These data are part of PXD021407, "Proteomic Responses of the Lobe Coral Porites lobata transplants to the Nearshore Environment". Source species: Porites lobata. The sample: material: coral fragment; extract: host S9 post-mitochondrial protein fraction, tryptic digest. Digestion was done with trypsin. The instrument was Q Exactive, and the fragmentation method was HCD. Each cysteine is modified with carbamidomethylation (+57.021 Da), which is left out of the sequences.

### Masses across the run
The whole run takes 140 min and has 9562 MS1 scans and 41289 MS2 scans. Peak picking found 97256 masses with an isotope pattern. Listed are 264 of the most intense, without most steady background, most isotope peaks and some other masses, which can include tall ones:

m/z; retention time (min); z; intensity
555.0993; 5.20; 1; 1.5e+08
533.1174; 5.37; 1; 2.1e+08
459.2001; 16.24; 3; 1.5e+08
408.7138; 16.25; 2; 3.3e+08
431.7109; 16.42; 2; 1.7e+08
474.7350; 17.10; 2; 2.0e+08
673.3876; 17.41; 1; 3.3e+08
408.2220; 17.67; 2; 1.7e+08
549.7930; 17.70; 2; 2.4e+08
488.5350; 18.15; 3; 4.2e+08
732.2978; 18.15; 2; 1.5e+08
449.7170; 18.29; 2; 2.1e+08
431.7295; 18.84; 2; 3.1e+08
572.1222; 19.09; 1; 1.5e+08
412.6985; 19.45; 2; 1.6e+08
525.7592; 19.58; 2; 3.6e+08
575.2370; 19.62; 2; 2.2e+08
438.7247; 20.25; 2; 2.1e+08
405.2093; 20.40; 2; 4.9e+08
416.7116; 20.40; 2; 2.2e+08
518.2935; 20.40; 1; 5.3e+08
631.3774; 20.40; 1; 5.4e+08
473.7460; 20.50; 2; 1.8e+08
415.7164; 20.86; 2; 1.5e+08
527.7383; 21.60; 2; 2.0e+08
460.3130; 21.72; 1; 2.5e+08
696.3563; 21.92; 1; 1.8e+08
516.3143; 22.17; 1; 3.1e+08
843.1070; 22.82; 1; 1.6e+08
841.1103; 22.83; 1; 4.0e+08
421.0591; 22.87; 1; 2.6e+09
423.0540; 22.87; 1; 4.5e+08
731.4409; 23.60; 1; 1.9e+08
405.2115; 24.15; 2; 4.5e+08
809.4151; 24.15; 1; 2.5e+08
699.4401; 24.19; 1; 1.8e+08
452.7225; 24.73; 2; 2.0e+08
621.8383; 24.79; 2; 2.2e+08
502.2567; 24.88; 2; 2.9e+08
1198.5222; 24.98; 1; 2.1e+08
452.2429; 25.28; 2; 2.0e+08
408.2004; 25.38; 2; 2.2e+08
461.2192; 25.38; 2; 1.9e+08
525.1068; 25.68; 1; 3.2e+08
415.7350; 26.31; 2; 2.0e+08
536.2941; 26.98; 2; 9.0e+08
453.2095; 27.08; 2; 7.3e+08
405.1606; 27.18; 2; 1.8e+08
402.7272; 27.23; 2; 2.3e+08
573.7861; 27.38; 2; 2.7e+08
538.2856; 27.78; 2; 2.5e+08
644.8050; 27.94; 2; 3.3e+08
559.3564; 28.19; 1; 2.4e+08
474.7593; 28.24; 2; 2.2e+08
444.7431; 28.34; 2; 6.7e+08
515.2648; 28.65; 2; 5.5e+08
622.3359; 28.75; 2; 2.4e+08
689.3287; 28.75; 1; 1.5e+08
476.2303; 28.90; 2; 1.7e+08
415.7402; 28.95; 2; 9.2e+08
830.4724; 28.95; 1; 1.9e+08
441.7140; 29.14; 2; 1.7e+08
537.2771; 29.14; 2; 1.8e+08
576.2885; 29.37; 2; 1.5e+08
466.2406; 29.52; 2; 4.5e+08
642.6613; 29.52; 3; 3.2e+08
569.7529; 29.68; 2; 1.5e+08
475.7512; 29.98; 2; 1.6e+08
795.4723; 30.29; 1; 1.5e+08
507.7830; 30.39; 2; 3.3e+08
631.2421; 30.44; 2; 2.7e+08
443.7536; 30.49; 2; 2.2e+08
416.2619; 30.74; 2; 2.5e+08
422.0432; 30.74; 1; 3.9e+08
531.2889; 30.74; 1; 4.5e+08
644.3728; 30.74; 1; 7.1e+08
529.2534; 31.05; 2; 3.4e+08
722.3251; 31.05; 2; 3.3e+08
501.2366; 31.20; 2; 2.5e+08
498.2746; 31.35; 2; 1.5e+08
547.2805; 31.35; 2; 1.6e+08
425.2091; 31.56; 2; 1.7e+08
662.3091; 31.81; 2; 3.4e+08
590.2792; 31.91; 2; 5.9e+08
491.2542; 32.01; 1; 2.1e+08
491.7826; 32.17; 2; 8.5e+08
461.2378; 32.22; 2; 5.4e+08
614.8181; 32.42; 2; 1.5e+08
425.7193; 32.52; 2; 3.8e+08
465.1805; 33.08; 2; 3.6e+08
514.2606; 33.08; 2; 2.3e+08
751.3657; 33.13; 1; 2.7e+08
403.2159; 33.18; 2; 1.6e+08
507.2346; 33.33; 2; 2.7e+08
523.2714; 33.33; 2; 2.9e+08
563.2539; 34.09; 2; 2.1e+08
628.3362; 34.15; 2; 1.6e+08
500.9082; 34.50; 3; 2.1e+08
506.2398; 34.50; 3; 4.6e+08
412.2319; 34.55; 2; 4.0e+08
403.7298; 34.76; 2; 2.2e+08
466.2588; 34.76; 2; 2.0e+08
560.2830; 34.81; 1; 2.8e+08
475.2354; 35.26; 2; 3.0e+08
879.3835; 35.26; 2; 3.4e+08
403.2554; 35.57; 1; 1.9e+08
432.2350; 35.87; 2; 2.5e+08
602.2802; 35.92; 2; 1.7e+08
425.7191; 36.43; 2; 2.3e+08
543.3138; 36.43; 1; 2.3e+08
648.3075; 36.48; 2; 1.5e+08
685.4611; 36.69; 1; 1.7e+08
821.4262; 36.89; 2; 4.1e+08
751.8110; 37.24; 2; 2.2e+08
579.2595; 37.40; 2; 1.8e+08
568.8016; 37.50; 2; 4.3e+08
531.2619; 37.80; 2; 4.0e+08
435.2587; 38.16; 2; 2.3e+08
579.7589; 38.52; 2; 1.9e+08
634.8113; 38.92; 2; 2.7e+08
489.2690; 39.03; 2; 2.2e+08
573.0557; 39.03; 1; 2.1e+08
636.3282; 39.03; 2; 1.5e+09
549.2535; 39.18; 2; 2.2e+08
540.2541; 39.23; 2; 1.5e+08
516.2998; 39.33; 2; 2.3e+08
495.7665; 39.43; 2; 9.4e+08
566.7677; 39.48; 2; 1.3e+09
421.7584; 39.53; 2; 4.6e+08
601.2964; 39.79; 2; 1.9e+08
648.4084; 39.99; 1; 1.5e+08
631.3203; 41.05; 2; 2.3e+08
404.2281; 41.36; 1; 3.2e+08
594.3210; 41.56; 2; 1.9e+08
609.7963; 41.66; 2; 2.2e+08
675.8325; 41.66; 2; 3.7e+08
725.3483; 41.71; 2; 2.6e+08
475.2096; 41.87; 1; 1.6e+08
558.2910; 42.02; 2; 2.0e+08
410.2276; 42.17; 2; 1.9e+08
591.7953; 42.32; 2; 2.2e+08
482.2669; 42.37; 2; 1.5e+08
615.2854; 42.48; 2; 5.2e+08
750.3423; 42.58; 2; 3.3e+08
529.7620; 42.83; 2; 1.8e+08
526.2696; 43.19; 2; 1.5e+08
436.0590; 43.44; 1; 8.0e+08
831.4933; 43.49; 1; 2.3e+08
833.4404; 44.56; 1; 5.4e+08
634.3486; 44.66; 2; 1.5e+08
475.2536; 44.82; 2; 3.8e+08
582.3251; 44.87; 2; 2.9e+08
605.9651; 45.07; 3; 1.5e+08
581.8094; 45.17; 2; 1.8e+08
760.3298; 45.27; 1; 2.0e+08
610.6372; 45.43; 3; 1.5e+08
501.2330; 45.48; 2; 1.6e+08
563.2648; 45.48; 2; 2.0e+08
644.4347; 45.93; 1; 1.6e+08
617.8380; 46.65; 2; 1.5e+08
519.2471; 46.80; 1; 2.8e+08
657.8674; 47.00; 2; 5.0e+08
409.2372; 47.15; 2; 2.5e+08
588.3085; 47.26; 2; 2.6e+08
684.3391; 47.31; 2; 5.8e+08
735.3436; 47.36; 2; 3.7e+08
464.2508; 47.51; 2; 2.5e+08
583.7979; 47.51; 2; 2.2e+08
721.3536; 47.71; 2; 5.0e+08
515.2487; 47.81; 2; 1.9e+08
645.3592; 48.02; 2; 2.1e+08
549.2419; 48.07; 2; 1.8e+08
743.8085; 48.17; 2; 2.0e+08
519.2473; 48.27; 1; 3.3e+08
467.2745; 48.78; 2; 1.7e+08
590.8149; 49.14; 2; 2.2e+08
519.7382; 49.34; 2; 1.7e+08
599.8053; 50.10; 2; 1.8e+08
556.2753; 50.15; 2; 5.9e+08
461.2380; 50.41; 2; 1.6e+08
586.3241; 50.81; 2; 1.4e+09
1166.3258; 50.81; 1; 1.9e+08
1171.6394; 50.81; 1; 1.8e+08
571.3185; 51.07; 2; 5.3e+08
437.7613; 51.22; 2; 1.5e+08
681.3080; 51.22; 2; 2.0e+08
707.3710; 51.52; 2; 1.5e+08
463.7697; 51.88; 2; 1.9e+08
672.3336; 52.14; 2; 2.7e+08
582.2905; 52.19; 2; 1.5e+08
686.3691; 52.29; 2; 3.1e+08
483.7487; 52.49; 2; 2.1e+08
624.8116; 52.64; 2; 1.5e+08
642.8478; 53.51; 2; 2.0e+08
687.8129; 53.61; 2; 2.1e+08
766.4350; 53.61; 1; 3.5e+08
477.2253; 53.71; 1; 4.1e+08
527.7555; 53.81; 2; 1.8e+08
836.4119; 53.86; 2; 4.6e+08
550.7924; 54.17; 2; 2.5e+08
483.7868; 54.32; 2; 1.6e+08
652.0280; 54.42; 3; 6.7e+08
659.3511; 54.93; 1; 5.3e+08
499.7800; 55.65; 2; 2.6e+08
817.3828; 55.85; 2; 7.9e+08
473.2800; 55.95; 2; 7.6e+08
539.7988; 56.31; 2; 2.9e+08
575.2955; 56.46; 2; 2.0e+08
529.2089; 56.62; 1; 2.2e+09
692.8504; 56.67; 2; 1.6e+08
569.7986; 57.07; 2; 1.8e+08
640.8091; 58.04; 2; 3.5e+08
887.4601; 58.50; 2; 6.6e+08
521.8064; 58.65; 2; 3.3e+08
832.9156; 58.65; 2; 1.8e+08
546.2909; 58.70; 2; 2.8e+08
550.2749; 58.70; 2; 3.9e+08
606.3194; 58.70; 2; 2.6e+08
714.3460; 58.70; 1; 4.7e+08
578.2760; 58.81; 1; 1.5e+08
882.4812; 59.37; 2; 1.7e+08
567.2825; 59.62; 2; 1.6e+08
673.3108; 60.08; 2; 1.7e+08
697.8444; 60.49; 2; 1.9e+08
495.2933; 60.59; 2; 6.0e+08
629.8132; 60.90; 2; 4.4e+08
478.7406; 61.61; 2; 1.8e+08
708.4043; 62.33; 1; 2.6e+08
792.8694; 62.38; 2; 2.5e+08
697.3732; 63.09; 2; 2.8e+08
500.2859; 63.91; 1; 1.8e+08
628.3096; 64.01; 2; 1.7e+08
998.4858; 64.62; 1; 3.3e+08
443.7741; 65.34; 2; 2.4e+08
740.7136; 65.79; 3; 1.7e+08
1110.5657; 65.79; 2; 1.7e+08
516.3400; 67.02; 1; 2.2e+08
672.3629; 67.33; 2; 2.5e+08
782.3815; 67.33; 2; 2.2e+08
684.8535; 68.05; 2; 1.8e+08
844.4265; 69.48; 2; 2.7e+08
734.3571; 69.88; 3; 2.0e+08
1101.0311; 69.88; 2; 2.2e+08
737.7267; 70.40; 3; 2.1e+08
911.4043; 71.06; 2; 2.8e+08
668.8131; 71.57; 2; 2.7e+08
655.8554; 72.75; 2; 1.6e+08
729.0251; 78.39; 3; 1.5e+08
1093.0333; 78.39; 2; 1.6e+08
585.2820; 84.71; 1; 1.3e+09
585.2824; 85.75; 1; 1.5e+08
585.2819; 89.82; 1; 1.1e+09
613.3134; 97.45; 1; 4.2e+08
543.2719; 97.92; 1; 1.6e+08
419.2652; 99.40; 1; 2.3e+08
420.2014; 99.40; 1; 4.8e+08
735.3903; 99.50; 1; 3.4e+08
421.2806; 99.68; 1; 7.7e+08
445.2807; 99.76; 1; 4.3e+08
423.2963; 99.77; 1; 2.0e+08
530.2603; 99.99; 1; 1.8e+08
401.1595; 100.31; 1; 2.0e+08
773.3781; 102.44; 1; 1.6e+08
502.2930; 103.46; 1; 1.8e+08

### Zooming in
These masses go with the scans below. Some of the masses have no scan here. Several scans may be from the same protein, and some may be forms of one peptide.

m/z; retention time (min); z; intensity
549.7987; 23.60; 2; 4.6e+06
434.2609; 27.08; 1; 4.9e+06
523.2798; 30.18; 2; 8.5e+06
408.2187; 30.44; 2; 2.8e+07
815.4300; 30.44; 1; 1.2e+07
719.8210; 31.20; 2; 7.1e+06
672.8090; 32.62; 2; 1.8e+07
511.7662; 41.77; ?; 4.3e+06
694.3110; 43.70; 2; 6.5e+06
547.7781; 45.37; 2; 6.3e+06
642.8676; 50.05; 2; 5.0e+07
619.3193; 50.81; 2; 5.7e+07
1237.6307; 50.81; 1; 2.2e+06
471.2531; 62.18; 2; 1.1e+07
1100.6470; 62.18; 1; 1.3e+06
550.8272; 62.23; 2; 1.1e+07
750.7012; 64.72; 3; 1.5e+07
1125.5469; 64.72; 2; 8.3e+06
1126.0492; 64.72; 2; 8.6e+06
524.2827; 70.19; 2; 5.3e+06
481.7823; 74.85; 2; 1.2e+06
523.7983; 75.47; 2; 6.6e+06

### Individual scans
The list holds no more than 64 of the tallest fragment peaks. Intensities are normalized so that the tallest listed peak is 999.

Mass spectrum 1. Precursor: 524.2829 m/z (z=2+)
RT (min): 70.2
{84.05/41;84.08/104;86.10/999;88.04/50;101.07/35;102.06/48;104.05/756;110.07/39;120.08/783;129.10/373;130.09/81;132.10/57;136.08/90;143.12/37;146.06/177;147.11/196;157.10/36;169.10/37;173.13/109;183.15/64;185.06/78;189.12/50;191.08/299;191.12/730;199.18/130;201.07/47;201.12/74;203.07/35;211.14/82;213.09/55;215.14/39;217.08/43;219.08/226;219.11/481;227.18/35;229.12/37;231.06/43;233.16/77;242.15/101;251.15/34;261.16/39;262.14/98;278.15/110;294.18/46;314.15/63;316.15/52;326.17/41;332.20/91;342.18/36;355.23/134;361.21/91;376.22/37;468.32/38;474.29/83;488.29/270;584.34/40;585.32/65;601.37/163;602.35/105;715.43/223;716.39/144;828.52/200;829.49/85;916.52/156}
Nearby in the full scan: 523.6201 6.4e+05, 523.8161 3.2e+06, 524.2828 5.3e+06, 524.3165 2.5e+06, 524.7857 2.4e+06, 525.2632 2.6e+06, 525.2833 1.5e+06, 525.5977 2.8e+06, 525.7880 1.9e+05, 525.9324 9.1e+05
ID: MSLDLPIMK
Reliability: 99%
Peak labels: imm K-17 84.08, imm L/I 86.10, imm D 88.04, imm M 104.05, y1-18 129.10, y1-17 130.09, y1 147.11, a2 191.08, b2-18 201.07, b2 219.08, y2 278.15, b3-18 314.15, int SLD 316.15, int DLP 326.17, int PIM 342.18, y4 488.29, y5 601.37, y7 829.49, y8 916.52

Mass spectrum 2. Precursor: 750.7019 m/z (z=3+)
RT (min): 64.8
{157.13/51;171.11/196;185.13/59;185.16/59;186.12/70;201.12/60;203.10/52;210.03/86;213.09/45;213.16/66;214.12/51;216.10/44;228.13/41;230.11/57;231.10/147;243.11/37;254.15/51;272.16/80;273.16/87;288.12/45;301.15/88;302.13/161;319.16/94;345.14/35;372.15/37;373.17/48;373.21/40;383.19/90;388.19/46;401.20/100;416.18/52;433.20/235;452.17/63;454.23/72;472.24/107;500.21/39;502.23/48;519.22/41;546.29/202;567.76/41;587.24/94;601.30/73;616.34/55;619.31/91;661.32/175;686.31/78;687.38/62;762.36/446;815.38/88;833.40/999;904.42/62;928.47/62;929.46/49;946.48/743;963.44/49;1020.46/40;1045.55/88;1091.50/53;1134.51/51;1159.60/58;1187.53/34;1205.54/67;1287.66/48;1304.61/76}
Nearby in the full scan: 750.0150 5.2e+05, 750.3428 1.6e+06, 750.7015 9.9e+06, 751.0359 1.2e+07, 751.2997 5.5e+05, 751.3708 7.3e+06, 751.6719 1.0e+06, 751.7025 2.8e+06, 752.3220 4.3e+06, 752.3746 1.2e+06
ID: AVTEAFSQEGANVIATDINGDK
Reliability: 99%
Peak labels: int IA-28 157.13, b2 171.11, int IA 185.13, int VI-28 185.16, int NV-28 186.12, int VT 201.12, int TE-28 203.10, int TE-18 213.09, int VI 213.16, int NV 214.12, int SQ 216.10, int IN 228.13, int TE 231.10, int GAN 243.11, b3-18 254.15, b3 272.16, int ATD 288.12, y3-17 302.13, y3 319.16, int SQE 345.14, int EGAN 372.15, y7-17^2 373.17, a4 373.21, b4-18 383.19, b4 401.20, y4-17 416.18, y4 433.20, b5-18 454.23, b5 472.24, y5 546.29, b6-18 601.30, b6 619.31, y6 661.32, y7 762.36, y8-18 815.38, y8 833.40, y9-18 928.47, y9-17 929.46, y9 946.48, b9 963.44, b10 1020.46, y10 1045.55, b11 1091.50, y11 1159.60, b12-18 1187.53, b12 1205.54, y13 1287.66, b13 1304.61

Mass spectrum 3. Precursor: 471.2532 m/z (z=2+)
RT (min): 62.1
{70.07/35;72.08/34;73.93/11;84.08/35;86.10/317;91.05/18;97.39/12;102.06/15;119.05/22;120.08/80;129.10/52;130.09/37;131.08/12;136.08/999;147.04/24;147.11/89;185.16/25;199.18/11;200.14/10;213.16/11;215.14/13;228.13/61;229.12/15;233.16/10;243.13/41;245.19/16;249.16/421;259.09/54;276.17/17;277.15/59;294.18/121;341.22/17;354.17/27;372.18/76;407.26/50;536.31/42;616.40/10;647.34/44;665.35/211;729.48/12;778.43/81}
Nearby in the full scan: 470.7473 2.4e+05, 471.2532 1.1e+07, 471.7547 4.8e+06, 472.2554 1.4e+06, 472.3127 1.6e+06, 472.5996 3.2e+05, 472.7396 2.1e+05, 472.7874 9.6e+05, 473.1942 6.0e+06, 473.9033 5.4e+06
ID: YLEELFK
Reliability: 99%
Peak labels: imm K-17 84.08, imm L/I 86.10, imm E 102.06, imm F 120.08, y1-18 129.10, y1-17 130.09, imm Y 136.08, y1 147.11, int LE-28 215.14, int LE 243.13, a2 249.16, int EE 259.09, y2-18 276.17, b2 277.15, y2 294.18, int LEE-18 354.17, int LEE 372.18, y3 407.26, y4 536.31, y5-18 647.34, y5 665.35, y6 778.43

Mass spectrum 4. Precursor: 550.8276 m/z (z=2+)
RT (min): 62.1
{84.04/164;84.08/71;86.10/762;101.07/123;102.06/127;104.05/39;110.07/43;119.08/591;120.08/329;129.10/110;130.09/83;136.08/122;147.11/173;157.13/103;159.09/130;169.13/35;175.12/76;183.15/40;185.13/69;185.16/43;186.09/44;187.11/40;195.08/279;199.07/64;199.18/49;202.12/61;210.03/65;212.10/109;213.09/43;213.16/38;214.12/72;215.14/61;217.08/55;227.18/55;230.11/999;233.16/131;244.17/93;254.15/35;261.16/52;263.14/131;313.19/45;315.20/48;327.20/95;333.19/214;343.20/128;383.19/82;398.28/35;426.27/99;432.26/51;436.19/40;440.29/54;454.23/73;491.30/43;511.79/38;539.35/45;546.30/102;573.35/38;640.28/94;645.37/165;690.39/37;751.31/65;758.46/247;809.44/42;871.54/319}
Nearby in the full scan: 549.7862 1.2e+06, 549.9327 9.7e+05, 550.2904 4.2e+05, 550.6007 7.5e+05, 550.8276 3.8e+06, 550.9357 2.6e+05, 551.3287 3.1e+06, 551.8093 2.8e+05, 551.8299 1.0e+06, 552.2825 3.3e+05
ID: TQILVNVWK
Reliability: 99%
Peak labels: imm Q-17 84.04, imm K-17 84.08, imm L/I 86.10, imm Q 101.07, y1-18 129.10, y1-17 130.09, y1 147.11, imm W 159.09, int LV-28 185.16, int IL-28 199.18, a2 202.12, b2-18 212.10, b2-17 213.09, int LV 213.16, int VN 214.12, int IL 227.18, b2 230.11, int VNV 313.19, a3 315.20, int LVN 327.20, y2 333.19, b3 343.20, int LVNV 426.27, y3 432.26, int ILVN 440.29, y4 546.30, y5 645.37, y6 758.46, y7 871.54

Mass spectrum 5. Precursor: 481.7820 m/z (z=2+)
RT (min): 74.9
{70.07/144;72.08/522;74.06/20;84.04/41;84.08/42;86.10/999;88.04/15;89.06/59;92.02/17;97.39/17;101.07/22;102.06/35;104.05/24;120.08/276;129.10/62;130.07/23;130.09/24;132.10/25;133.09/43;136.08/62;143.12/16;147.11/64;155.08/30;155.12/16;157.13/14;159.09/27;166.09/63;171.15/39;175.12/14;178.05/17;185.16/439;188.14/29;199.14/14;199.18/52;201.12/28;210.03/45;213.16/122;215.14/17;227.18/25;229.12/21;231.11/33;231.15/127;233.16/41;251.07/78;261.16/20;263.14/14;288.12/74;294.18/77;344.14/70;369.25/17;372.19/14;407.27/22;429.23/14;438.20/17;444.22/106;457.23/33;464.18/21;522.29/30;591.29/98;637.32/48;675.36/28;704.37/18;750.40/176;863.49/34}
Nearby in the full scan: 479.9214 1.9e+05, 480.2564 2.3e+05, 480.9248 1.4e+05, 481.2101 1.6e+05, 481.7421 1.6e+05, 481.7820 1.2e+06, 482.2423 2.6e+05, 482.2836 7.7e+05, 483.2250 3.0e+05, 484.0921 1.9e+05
ID: VLLDDLFK
Reliability: 99%
Peak labels: imm V 72.08, imm K-17 84.08, imm L/I 86.10, imm D 88.04, imm F 120.08, y1-18 129.10, y1-17 130.09, y1 147.11, a2 185.16, int LL-28 199.18, int LD-28 201.12, b2 213.16, int LL 227.18, int LD 229.12, int LF-28 233.16, int LF 261.16, y2 294.18, int LDD 344.14, y3 407.27, int LLDD 457.23, y4 522.29, y5 637.32, y6 750.40, y7 863.49

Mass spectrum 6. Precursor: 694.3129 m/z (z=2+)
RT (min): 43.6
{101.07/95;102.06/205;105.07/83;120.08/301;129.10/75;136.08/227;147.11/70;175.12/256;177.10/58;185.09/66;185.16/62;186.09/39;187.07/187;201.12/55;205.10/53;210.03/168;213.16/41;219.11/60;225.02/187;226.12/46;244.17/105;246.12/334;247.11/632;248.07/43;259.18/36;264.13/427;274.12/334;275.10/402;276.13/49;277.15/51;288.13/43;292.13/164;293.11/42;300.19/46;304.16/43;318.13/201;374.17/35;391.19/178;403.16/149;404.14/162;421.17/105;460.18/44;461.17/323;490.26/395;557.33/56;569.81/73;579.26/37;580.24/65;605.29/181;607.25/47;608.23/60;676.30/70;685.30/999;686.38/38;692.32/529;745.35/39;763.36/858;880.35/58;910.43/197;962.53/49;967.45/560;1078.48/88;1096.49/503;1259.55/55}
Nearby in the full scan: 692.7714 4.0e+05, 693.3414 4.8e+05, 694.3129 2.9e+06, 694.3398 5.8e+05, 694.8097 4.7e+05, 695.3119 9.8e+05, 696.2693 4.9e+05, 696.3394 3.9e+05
ID: QYEGFASDVSER
Reliability: 99%
Peak labels: a1 101.07, imm E 102.06, imm F 120.08, imm Y 136.08, y1 175.12, int GF-28 177.10, int EG 187.07, int GF 205.10, int FA 219.11, a2 264.13, b2-18 274.12, b2-17 275.10, int GFA 276.13, b2 292.13, int YE 293.11, y2 304.16, y3-17 374.17, y3 391.19, b3-18 403.16, b3-17 404.14, b3 421.17, b4-18 460.18, b4-17 461.17, y4 490.26, y5 605.29, b5-18 607.25, b5-17 608.23, p-18^2 685.30, y6 692.32, y7-18 745.35, y7 763.36, b8-18 880.35, y8 910.43, y9 967.45, y10-18 1078.48, y10 1096.49, y11 1259.55

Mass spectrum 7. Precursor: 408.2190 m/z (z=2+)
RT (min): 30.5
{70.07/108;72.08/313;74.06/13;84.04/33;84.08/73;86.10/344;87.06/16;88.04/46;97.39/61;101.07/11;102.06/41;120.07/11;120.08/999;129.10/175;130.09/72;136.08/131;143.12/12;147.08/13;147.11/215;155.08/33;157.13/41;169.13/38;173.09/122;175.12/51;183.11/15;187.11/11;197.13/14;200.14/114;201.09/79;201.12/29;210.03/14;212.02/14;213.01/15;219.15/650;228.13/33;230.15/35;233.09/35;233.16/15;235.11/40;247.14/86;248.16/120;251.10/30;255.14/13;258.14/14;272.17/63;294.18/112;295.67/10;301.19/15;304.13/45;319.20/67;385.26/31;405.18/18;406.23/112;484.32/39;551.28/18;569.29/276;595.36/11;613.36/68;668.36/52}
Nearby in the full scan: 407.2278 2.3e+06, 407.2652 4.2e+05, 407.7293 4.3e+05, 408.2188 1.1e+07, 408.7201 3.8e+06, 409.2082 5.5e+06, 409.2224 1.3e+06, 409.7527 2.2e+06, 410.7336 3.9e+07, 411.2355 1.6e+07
ID: FVYSATK
Reliability: 99%
Peak labels: imm V 72.08, imm T 74.06, imm K-17 84.08, imm F 120.08, y1-18 129.10, y1-17 130.09, imm Y 136.08, y1 147.11, int AT-18 155.08, int AT 173.09, a2 219.15, y2-18 230.15, int YS-18 233.09, b2 247.14, y2 248.16, int YS 251.10, y3-18 301.19, y3 319.20, y4 406.23, y5-18 551.28, y5 569.29, y6 668.36

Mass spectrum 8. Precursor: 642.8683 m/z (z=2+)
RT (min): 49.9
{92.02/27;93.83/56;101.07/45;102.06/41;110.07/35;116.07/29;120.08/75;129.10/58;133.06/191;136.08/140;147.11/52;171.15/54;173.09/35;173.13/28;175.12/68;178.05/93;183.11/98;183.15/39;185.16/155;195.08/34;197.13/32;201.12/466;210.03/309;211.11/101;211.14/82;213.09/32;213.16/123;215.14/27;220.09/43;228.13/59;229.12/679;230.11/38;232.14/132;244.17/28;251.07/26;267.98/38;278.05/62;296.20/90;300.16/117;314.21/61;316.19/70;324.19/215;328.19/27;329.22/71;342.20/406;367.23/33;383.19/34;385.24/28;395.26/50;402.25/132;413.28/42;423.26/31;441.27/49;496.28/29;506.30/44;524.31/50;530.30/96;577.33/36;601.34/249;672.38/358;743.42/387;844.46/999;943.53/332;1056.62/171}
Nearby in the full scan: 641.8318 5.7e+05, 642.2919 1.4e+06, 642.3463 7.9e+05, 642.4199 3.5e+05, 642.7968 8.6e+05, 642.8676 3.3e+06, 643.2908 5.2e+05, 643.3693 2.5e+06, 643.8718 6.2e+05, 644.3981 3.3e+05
ID: unknown

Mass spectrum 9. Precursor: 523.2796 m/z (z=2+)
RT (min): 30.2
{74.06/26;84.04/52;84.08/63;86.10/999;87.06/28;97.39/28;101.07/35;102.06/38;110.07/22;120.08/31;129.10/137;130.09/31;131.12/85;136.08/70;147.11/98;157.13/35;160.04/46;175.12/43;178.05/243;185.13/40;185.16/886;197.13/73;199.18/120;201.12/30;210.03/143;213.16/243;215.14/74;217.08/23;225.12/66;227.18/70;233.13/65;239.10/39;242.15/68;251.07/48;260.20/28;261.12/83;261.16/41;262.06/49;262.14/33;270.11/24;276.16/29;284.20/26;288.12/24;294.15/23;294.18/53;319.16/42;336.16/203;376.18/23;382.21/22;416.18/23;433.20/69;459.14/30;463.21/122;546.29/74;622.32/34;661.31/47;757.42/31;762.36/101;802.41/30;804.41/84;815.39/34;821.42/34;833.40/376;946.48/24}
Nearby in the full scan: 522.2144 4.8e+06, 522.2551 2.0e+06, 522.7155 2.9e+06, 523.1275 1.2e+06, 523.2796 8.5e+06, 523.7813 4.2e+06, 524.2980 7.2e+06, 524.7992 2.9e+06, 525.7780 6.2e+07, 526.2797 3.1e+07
Compared with scan 2, this peptide measures about 1204.54 Da lighter. The peaks in common include that scan's y3, y4, y5, y6, y7, y8 and y9.
ID: VIATDINGDK
Reliability: 99%
Peak labels: imm T 74.06, imm K-17 84.08, imm L/I 86.10, imm N 87.06, y1-18 129.10, y1-17 130.09, y1 147.11, int IA-28 157.13, int IA 185.13, a2 185.16, b2 213.16, int TD 217.08, y2 262.14, int ATD-18 270.11, b3 284.20, int ATD 288.12, y3 319.16, y4-17 416.18, y4 433.20, y5 546.29, y6 661.31, y7 762.36, y8-18 815.39, y8 833.40, y9 946.48

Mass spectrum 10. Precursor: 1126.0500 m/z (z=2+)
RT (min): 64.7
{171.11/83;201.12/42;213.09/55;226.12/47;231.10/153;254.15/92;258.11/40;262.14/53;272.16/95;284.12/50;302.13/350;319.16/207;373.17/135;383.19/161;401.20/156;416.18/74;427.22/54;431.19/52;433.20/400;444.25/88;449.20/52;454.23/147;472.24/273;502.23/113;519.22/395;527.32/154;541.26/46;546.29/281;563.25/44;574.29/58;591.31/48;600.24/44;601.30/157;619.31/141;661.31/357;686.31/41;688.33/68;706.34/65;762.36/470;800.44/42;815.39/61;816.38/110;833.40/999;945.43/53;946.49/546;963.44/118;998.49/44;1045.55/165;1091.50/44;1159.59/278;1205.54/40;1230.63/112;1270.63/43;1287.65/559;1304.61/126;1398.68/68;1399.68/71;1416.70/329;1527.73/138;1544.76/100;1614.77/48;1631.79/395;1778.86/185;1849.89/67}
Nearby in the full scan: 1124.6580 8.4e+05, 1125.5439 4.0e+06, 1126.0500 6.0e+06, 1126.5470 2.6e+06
ID: AVTEAFSQEGANVIATDINGDK at M+1
Reliability: 99%
Peak labels: b2 171.11, int VT 201.12, int TE-18 213.09, int TE 231.10, b3-18 254.15, int QE 258.11, y2 262.14, b3 272.16, y3-17 302.13, y3 319.16, b4-18 383.19, b4 401.20, y4-17 416.18, y4 433.20, a5 444.25, int TEAF 449.20, b5-18 454.23, b5 472.24, y5 546.29, a6 591.31, b6-18 601.30, b6 619.31, y6 661.31, b7-18 688.33, b7 706.34, y7 762.36, y8-18 815.39, y8-18 iso1 816.38, y8 833.40, b9-18 945.43, y9 946.49, b9 963.44, y10 1045.55, b11 1091.50, y11 1159.59, b12 1205.54, y12 1230.63, y13-17 1270.63, y13 1287.65, b13 1304.61, y14-18 1398.68, b14-18 1399.68, y14 1416.70, y15-17 1527.73, y15 1544.76, y16-17 1614.77, y16 1631.79, y17 1778.86, y18 1849.89

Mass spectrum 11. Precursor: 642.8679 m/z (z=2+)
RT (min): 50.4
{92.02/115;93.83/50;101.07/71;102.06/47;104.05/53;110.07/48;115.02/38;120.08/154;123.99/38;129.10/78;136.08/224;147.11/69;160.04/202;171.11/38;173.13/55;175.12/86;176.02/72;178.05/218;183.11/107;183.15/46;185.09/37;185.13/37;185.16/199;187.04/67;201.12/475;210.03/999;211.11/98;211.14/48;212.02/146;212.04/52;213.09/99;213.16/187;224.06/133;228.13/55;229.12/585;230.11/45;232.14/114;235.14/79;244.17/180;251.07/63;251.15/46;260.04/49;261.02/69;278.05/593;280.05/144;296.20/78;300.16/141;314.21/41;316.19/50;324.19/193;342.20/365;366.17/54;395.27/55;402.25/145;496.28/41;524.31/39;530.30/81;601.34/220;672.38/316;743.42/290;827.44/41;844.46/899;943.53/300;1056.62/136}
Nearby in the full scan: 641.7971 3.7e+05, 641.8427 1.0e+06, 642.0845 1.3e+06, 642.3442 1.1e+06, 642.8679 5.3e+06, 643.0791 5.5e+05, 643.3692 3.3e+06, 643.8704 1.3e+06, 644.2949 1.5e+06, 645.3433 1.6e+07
ID: unknown

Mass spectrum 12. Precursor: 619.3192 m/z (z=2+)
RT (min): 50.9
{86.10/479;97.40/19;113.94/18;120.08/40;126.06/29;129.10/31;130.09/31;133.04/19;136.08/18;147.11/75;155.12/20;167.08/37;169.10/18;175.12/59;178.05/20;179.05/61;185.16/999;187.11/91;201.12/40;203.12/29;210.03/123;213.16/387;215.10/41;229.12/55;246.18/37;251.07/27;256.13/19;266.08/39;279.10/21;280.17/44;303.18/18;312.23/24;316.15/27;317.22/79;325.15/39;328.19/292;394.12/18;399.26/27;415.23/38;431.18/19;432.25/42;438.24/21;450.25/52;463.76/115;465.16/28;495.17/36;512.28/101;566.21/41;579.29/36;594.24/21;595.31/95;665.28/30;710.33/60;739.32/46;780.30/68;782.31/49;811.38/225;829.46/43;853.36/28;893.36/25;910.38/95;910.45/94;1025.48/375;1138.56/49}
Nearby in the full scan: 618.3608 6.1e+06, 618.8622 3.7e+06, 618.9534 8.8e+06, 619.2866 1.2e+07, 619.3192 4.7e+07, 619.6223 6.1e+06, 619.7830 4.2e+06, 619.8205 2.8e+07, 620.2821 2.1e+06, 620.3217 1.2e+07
ID: VLDVTDYDAVK
Reliability: 99%
Peak labels: imm L/I 86.10, y1-18 129.10, y1-17 130.09, imm Y 136.08, y1 147.11, a2 185.16, int DV-28 187.11, int VT 201.12, b2 213.16, int DV 215.10, int LD 229.12, y2 246.18, int DY 279.10, int DVT 316.15, y3 317.22, b3 328.19, int DYD 394.12, int DVTD 431.18, y4 432.25, int DYDA 465.16, int TDYD 495.17, y5 595.31, y6 710.33, y7 811.38, y8 910.45, y9 1025.48, y10 1138.56

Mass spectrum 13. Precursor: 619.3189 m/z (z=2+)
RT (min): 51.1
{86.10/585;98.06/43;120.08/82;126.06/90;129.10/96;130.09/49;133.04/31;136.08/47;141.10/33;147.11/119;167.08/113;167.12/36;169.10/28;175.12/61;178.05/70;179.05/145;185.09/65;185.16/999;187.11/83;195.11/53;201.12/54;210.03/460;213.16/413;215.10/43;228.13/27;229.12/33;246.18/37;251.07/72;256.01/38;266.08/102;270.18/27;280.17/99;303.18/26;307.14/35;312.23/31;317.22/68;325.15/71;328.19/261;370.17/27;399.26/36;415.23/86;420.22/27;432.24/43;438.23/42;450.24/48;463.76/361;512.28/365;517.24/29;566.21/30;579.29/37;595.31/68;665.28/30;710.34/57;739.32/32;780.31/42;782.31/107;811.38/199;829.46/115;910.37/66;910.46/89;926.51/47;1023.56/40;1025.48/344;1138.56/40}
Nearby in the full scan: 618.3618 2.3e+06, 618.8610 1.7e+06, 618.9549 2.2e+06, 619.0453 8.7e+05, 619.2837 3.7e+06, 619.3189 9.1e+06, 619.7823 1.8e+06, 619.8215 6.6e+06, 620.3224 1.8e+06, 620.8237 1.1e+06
The same precursor as scan 12 and at about the same time. Shared peaks include that scan's y2, y3, y4, y5, y6, y7, y9 and y10.
ID: VLDVTDYDAVK
Reliability: 99%
Peak labels: imm L/I 86.10, y1-18 129.10, y1-17 130.09, imm Y 136.08, y1 147.11, a2 185.16, int DV-28 187.11, int VT 201.12, b2 213.16, int DV 215.10, int LD 229.12, y2 246.18, y3 317.22, b3 328.19, y4 432.24, y5 595.31, y6 710.34, y7 811.38, y9 1025.48, y10 1138.56

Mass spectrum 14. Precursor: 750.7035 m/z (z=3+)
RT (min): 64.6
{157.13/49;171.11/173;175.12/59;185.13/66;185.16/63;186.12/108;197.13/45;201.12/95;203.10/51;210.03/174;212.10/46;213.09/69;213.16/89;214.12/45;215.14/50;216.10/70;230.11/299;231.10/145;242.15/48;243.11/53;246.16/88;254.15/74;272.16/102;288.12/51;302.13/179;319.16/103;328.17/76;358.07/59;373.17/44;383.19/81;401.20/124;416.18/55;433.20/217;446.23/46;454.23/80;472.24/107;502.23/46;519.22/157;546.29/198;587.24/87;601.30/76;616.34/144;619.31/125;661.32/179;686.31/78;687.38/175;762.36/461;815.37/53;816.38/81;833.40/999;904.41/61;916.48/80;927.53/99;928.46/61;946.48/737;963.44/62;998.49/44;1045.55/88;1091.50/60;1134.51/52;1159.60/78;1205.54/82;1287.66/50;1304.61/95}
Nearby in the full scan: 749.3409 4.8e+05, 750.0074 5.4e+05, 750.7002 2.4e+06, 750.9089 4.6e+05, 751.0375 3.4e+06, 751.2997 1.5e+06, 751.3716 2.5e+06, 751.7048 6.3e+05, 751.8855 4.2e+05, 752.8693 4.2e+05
The same precursor as scan 2 and at about the same time. The peaks in common include scan 2's y5, y6, y7, y8, y9, y10, y11 and y13.
ID: AVTEAFSQEGANVIATDINGDK
Reliability: 99%
Peak labels: int IA-28 157.13, b2 171.11, int IA 185.13, int VI-28 185.16, int NV-28 186.12, int VT 201.12, int TE-28 203.10, int TE-18 213.09, int VI 213.16, int NV 214.12, int SQ 216.10, int TE 231.10, int GAN 243.11, b3-18 254.15, b3 272.16, int ATD 288.12, y3-17 302.13, y3 319.16, y7-17^2 373.17, b4-18 383.19, b4 401.20, y4-17 416.18, y4 433.20, b5-18 454.23, b5 472.24, y5 546.29, b6-18 601.30, b6 619.31, y6 661.32, y7 762.36, y8 833.40, y9 946.48, b9 963.44, y10 1045.55, b11 1091.50, y11 1159.60, b12 1205.54, y13 1287.66, b13 1304.61

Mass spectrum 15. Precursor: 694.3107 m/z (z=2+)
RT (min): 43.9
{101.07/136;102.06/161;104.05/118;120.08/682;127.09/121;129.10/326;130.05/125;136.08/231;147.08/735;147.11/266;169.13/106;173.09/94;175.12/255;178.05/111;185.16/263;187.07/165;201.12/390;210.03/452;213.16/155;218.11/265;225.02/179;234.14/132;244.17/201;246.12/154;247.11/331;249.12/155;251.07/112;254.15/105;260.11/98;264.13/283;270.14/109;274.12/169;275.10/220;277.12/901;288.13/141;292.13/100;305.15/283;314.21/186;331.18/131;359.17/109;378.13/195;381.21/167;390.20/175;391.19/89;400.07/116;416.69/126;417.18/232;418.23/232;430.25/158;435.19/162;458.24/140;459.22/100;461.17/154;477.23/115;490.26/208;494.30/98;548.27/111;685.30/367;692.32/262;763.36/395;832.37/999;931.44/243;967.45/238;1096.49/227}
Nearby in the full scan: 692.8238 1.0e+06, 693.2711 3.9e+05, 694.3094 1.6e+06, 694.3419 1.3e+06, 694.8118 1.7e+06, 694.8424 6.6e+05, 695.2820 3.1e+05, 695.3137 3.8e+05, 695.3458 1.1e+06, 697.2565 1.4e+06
The same precursor as scan 6 and at about the same time. Recurring here: scan 6's b2, y1, y3, y4, y6, y7, y9 and y10.
ID: QYEGFASDVSER
Reliability: 99%
Peak labels: a1 101.07, imm E 102.06, imm F 120.08, imm Y 136.08, y1 175.12, a2 264.13, b2-18 274.12, b2-17 275.10, b2 292.13, y3 391.19, b4-17 461.17, y4 490.26, p-18^2 685.30, y6 692.32, y7 763.36, y9 967.45, y10 1096.49

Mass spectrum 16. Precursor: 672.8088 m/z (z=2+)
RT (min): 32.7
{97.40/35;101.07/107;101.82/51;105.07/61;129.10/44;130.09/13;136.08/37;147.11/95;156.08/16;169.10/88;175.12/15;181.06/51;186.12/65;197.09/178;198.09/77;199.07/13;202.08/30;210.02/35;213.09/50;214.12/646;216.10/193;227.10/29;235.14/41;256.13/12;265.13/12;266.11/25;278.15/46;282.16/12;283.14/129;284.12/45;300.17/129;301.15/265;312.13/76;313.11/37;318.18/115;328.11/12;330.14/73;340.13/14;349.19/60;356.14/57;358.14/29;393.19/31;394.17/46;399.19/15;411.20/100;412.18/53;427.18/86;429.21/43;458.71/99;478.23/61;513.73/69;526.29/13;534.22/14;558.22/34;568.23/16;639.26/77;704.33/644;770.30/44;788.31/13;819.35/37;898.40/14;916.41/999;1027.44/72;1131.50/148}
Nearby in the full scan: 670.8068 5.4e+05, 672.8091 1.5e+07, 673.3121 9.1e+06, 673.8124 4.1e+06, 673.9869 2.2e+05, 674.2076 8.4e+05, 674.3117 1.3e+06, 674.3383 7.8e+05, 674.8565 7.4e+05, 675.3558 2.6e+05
ID: VNSQPDPEEAMK
Reliability: 99%
Peak labels: imm Q 101.07, y1-18 129.10, y1-17 130.09, y1 147.11, a2 186.12, b2-17 197.09, int SQ-18 198.09, int NS 202.08, int PD 213.09, b2 214.12, int SQ 216.10, int PE 227.10, y2 278.15, b3-18 283.14, b3-17 284.12, b3 301.15, int NSQ-18 312.13, int NSQ 330.14, y3 349.19, int PEE 356.14, b4-18 411.20, b4-17 412.18, int PEEA 427.18, b4 429.21, y8^2 458.71, y4 478.23, y9-18^2 513.73, int PEEAM 558.22, int PDPEE 568.23, int PDPEEA 639.26, y6 704.33, y7 819.35, y8-18 898.40, y8 916.41, y9-17 1027.44, y10 1131.50

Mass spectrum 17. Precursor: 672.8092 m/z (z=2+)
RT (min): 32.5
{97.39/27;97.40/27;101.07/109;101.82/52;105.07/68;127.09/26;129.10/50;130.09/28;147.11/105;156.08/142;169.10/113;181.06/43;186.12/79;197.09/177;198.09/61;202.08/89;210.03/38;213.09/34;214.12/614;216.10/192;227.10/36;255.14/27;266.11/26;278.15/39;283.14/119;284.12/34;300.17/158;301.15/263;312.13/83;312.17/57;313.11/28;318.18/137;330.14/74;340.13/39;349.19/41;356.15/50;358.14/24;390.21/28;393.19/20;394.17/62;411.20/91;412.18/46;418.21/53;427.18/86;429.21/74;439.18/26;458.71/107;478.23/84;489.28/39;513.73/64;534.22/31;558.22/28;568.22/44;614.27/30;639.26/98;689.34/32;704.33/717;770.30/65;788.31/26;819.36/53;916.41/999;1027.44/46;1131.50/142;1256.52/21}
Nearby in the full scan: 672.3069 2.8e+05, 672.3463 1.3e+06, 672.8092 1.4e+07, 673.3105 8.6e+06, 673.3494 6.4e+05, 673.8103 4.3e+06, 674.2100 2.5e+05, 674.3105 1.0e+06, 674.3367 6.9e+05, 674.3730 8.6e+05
The same precursor as scan 16 and at about the same time. Recurring here: scan 16's y2, y3, y4, y6, y7, y8, y8^2 and y10.
ID: VNSQPDPEEAMK
Reliability: 99%
Peak labels: imm Q 101.07, y1-18 129.10, y1-17 130.09, y1 147.11, a2 186.12, b2-17 197.09, int SQ-18 198.09, int NS 202.08, int PD 213.09, b2 214.12, int SQ 216.10, int PE 227.10, y2 278.15, b3-18 283.14, b3-17 284.12, b3 301.15, int NSQ-18 312.13, int NSQ 330.14, y3 349.19, int PEE 356.15, b4-18 411.20, b4-17 412.18, int PEEA 427.18, b4 429.21, int PDPE 439.18, y8^2 458.71, y4 478.23, y9-18^2 513.73, int PEEAM 558.22, int PDPEE 568.22, y11-18^2 614.27, int PDPEEA 639.26, y6 704.33, y7 819.36, y8 916.41, y9-17 1027.44, y10 1131.50

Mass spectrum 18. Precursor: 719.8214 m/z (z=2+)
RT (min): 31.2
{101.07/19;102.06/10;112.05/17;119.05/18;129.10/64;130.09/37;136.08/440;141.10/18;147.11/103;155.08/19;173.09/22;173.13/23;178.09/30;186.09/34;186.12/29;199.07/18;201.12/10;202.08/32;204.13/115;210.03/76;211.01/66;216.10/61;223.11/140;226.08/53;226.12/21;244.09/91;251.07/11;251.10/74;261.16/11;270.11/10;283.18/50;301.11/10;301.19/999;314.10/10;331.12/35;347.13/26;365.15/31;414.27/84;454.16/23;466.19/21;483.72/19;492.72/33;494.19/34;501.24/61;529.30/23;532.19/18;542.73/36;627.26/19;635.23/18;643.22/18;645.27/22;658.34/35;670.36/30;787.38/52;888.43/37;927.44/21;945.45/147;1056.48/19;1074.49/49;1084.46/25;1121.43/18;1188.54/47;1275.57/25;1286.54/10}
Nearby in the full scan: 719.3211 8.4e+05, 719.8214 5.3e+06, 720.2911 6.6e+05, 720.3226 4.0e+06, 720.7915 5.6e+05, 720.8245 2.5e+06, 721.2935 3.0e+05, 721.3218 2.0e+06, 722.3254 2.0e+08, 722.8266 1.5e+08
ID: YSNEGTEEDIPGK
Reliability: 99%
Peak labels: imm E 102.06, y1-18 129.10, y1-17 130.09, imm Y 136.08, y1 147.11, int PG 155.08, y2-18 186.12, int SN 202.08, y2 204.13, int NE-28 216.10, a2 223.11, int NE-18 226.08, int NE 244.09, b2 251.10, y3-18 283.18, int NEG 301.11, y3 301.19, int SNE 331.12, b3-18 347.13, b3 365.15, y4 414.27, a4 466.19, b4 494.19, y5 529.30, b6-17 635.23, y6 658.34, y7 787.38, y8 888.43, y9-18 927.44, y9 945.45, y10-18 1056.48, y10 1074.49, b10-17 1121.43, y11 1188.54, y12 1275.57

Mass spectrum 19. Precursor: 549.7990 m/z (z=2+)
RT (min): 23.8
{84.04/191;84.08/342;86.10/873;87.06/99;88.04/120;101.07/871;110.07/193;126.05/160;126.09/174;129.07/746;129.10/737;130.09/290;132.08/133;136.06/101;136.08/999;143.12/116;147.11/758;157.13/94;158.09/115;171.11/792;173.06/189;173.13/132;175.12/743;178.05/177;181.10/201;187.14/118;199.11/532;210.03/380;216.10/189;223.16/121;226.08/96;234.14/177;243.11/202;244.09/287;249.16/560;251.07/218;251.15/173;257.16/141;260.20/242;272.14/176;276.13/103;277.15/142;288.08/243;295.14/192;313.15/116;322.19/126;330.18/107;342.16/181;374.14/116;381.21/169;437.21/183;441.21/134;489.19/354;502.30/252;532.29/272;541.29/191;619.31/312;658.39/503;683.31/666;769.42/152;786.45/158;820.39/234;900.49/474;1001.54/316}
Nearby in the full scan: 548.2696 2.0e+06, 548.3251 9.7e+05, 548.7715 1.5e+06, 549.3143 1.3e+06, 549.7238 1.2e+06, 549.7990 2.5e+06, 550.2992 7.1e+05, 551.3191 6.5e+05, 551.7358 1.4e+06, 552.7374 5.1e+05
ID: PTNQGVNQLK
Reliability: 99%
Peak labels: imm Q-17 84.04, imm K-17 84.08, imm L/I 86.10, imm N 87.06, imm Q 101.07, y1-18 129.10, y1-17 130.09, y1 147.11, a2 171.11, b2-18 181.10, b2 199.11, y2 260.20, b3-18 295.14, b3 313.15, b4 441.21, y4 502.30, p-17^2 541.29, y6 658.39, y7-17 769.42, y7 786.45, y8 900.49, y9 1001.54

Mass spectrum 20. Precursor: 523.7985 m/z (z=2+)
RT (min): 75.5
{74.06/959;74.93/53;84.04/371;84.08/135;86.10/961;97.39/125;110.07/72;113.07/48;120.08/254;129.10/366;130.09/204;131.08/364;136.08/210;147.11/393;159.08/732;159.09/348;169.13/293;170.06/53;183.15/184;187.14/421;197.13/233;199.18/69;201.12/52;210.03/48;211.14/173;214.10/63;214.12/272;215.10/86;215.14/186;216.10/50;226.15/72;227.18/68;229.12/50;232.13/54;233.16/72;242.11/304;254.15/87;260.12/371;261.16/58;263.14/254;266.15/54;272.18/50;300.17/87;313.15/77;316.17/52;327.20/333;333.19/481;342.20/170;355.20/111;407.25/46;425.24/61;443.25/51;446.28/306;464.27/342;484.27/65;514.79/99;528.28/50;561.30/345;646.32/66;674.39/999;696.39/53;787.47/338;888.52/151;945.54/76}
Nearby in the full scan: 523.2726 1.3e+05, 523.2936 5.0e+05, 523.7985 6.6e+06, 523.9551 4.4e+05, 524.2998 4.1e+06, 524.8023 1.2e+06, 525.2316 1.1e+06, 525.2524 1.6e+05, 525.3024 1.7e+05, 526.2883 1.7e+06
ID: TGTILDLWK
Reliability: 99%
Peak labels: a1 74.06, imm K-17 84.08, imm L/I 86.10, y1-18 129.10, y1-17 130.09, a2 131.08, y1 147.11, b2 159.08, imm W 159.09, int TI-28 187.14, int TI-18 197.13, int IL-28 199.18, int LD-28 201.12, int TI 215.14, int IL 227.18, int LD 229.12, a3 232.13, b3-18 242.11, b3 260.12, int LW-28 272.18, int LW 300.17, y2-17 316.17, y2 333.19, int ILD 342.20, b4-18 355.20, int TILD 443.25, y3 446.28, y8-18^2 464.27, p-18^2 514.79, int LDLW 528.28, y4 561.30, y5 674.39, b7-18 696.39, y6 787.47, y7 888.52, y8 945.54

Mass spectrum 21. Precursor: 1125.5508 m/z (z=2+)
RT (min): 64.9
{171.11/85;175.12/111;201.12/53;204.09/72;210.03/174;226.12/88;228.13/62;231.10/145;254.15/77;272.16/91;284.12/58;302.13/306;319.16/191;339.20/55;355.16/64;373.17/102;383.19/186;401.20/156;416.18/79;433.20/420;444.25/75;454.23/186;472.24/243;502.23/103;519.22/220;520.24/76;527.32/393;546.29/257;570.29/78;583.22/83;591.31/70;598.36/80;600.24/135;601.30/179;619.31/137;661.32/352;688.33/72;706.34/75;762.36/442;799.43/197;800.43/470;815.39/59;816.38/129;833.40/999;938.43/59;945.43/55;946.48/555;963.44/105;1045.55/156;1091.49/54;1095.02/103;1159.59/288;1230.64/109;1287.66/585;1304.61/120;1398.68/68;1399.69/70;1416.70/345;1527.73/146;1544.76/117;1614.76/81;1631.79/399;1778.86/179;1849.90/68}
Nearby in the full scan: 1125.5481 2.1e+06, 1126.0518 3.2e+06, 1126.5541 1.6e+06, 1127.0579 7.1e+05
Same neutral mass as scan 14, in a different charge state and at about the same time. Shared peaks include that scan's y5, y6, y7, y8, y9, y10, y11 and y13.
ID: AVTEAFSQEGANVIATDINGDK
Reliability: 99%
Peak labels: b2 171.11, int VT 201.12, int IN 228.13, int TE 231.10, b3-18 254.15, b3 272.16, y3-17 302.13, y3 319.16, b4-18 383.19, b4 401.20, y4-17 416.18, y4 433.20, a5 444.25, b5-18 454.23, b5 472.24, y5 546.29, a6 591.31, b6-18 601.30, b6 619.31, y6 661.32, b7-18 688.33, b7 706.34, y7 762.36, y8-18 815.39, y8 833.40, b9-18 945.43, y9 946.48, b9 963.44, y10 1045.55, b11 1091.49, y11 1159.59, y12 1230.64, y13 1287.66, b13 1304.61, y14-18 1398.68, b14-18 1399.69, y14 1416.70, y15-17 1527.73, y15 1544.76, y16-17 1614.76, y16 1631.79, y17 1778.86, y18 1849.90

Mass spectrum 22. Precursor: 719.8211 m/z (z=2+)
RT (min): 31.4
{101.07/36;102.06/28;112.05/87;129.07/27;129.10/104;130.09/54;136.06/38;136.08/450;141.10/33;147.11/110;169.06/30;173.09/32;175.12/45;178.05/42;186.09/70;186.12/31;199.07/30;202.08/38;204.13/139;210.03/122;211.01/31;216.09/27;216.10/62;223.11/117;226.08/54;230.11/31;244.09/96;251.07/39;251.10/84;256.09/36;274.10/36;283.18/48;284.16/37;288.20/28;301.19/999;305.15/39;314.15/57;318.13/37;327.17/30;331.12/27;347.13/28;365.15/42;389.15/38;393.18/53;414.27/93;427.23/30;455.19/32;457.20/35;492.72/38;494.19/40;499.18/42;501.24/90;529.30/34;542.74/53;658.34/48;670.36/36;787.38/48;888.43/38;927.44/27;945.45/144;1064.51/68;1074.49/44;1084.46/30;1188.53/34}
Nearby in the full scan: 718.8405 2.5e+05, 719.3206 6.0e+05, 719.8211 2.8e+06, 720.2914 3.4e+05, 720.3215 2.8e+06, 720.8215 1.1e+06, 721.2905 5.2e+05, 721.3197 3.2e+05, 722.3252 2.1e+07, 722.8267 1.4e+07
Same precursor as scan 18 and at about the same time. Recurring here: scan 18's y4, y5, y6, y7, y8, y9, y10 and y11.
ID: YSNEGTEEDIPGK
Reliability: 99%
Peak labels: imm E 102.06, y1-18 129.10, y1-17 130.09, imm Y 136.08, y1 147.11, y2-18 186.12, int SN 202.08, y2 204.13, int NE-28 216.10, a2 223.11, int NE-18 226.08, int NE 244.09, b2 251.10, y3-18 283.18, y3-17 284.16, y3 301.19, int SNE 331.12, b3-18 347.13, b3 365.15, y4 414.27, b4 494.19, y5 529.30, y6 658.34, y7 787.38, y8 888.43, y9-18 927.44, y9 945.45, y10 1074.49, y11 1188.53

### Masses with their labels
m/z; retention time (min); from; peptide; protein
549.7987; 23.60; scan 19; PTNQGVNQLK; Ribosomal protein L15 (A0ABN8QW15)
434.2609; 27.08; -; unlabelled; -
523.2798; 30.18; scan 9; VIATDINGDK; Dehydrogenase/reductase SDR family member 6 (A0ABN8NG99)
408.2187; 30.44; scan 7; FVYSATK; Dehydrogenase/reductase SDR family member 6 (A0ABN8NG99)
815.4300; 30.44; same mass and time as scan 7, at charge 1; FVYSATK; Dehydrogenase/reductase SDR family member 6 (A0ABN8NG99)
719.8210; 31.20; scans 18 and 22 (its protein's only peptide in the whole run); YSNEGTEEDIPGK; Uncharacterized protein (A0ABN8MSC6) (rests on one peptide)
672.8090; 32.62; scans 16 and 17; VNSQPDPEEAMK; Dehydrogenase/reductase SDR family member 6 (A0ABN8NG99)
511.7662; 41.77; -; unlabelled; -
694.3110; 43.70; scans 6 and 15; QYEGFASDVSER; Muconolactone isomerase domain-containing protein (A0ABN8NN55)
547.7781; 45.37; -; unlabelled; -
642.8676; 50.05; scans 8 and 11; unlabelled; -
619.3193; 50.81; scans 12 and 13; VLDVTDYDAVK; Dehydrogenase/reductase SDR family member 6 (A0ABN8NG99)
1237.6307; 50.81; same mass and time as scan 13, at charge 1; VLDVTDYDAVK; Dehydrogenase/reductase SDR family member 6 (A0ABN8NG99)
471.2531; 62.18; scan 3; YLEELFK; Ribosomal protein L15 (A0ABN8QW15)
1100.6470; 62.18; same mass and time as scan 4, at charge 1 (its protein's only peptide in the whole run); TQILVNVWK; Platelet-derived growth factor (PDGF) family profile domain-containing protein (A0ABN8QYU9) (rests on one peptide)
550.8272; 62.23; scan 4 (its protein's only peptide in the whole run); TQILVNVWK; Platelet-derived growth factor (PDGF) family profile domain-containing protein (A0ABN8QYU9) (rests on one peptide)
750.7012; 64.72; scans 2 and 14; AVTEAFSQEGANVIATDINGDK; Dehydrogenase/reductase SDR family member 6 (A0ABN8NG99)
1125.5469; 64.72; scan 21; AVTEAFSQEGANVIATDINGDK; Dehydrogenase/reductase SDR family member 6 (A0ABN8NG99)
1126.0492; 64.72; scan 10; AVTEAFSQEGANVIATDINGDK at M+1; Dehydrogenase/reductase SDR family member 6 (A0ABN8NG99)
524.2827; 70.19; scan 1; MSLDLPIMK; Muconolactone isomerase domain-containing protein (A0ABN8NN55)
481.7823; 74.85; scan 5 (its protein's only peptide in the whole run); VLLDDLFK; Proteasome activator subunit 4 (A0ABN8P3V7) (rests on one peptide)
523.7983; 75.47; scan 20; TGTILDLWK; Muconolactone isomerase domain-containing protein (A0ABN8NN55)

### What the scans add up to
- Scans 1, 6, 15 and 20: 3 peptides of Muconolactone isomerase domain-containing protein (PLOB_00020394, A0ABN8NN55). These scans cover residues 91-102, 156-164 and 186-194 of its 442 residues.
- Scans 2, 7, 9, 10, 12, 13, 14, 16, 17 and 21: 5 peptides of Dehydrogenase/reductase SDR family member 6 (PLOB_00009795, A0ABN8NG99). These scans cover residues 23-44, 58-68, 147-153 and 191-202 of its 248 residues.
- Scans 3 and 19: 2 peptides of Ribosomal protein L15 (PLOB_00011734, A0ABN8QW15). These scans cover residues 6-12 and 84-93 of its 204 residues.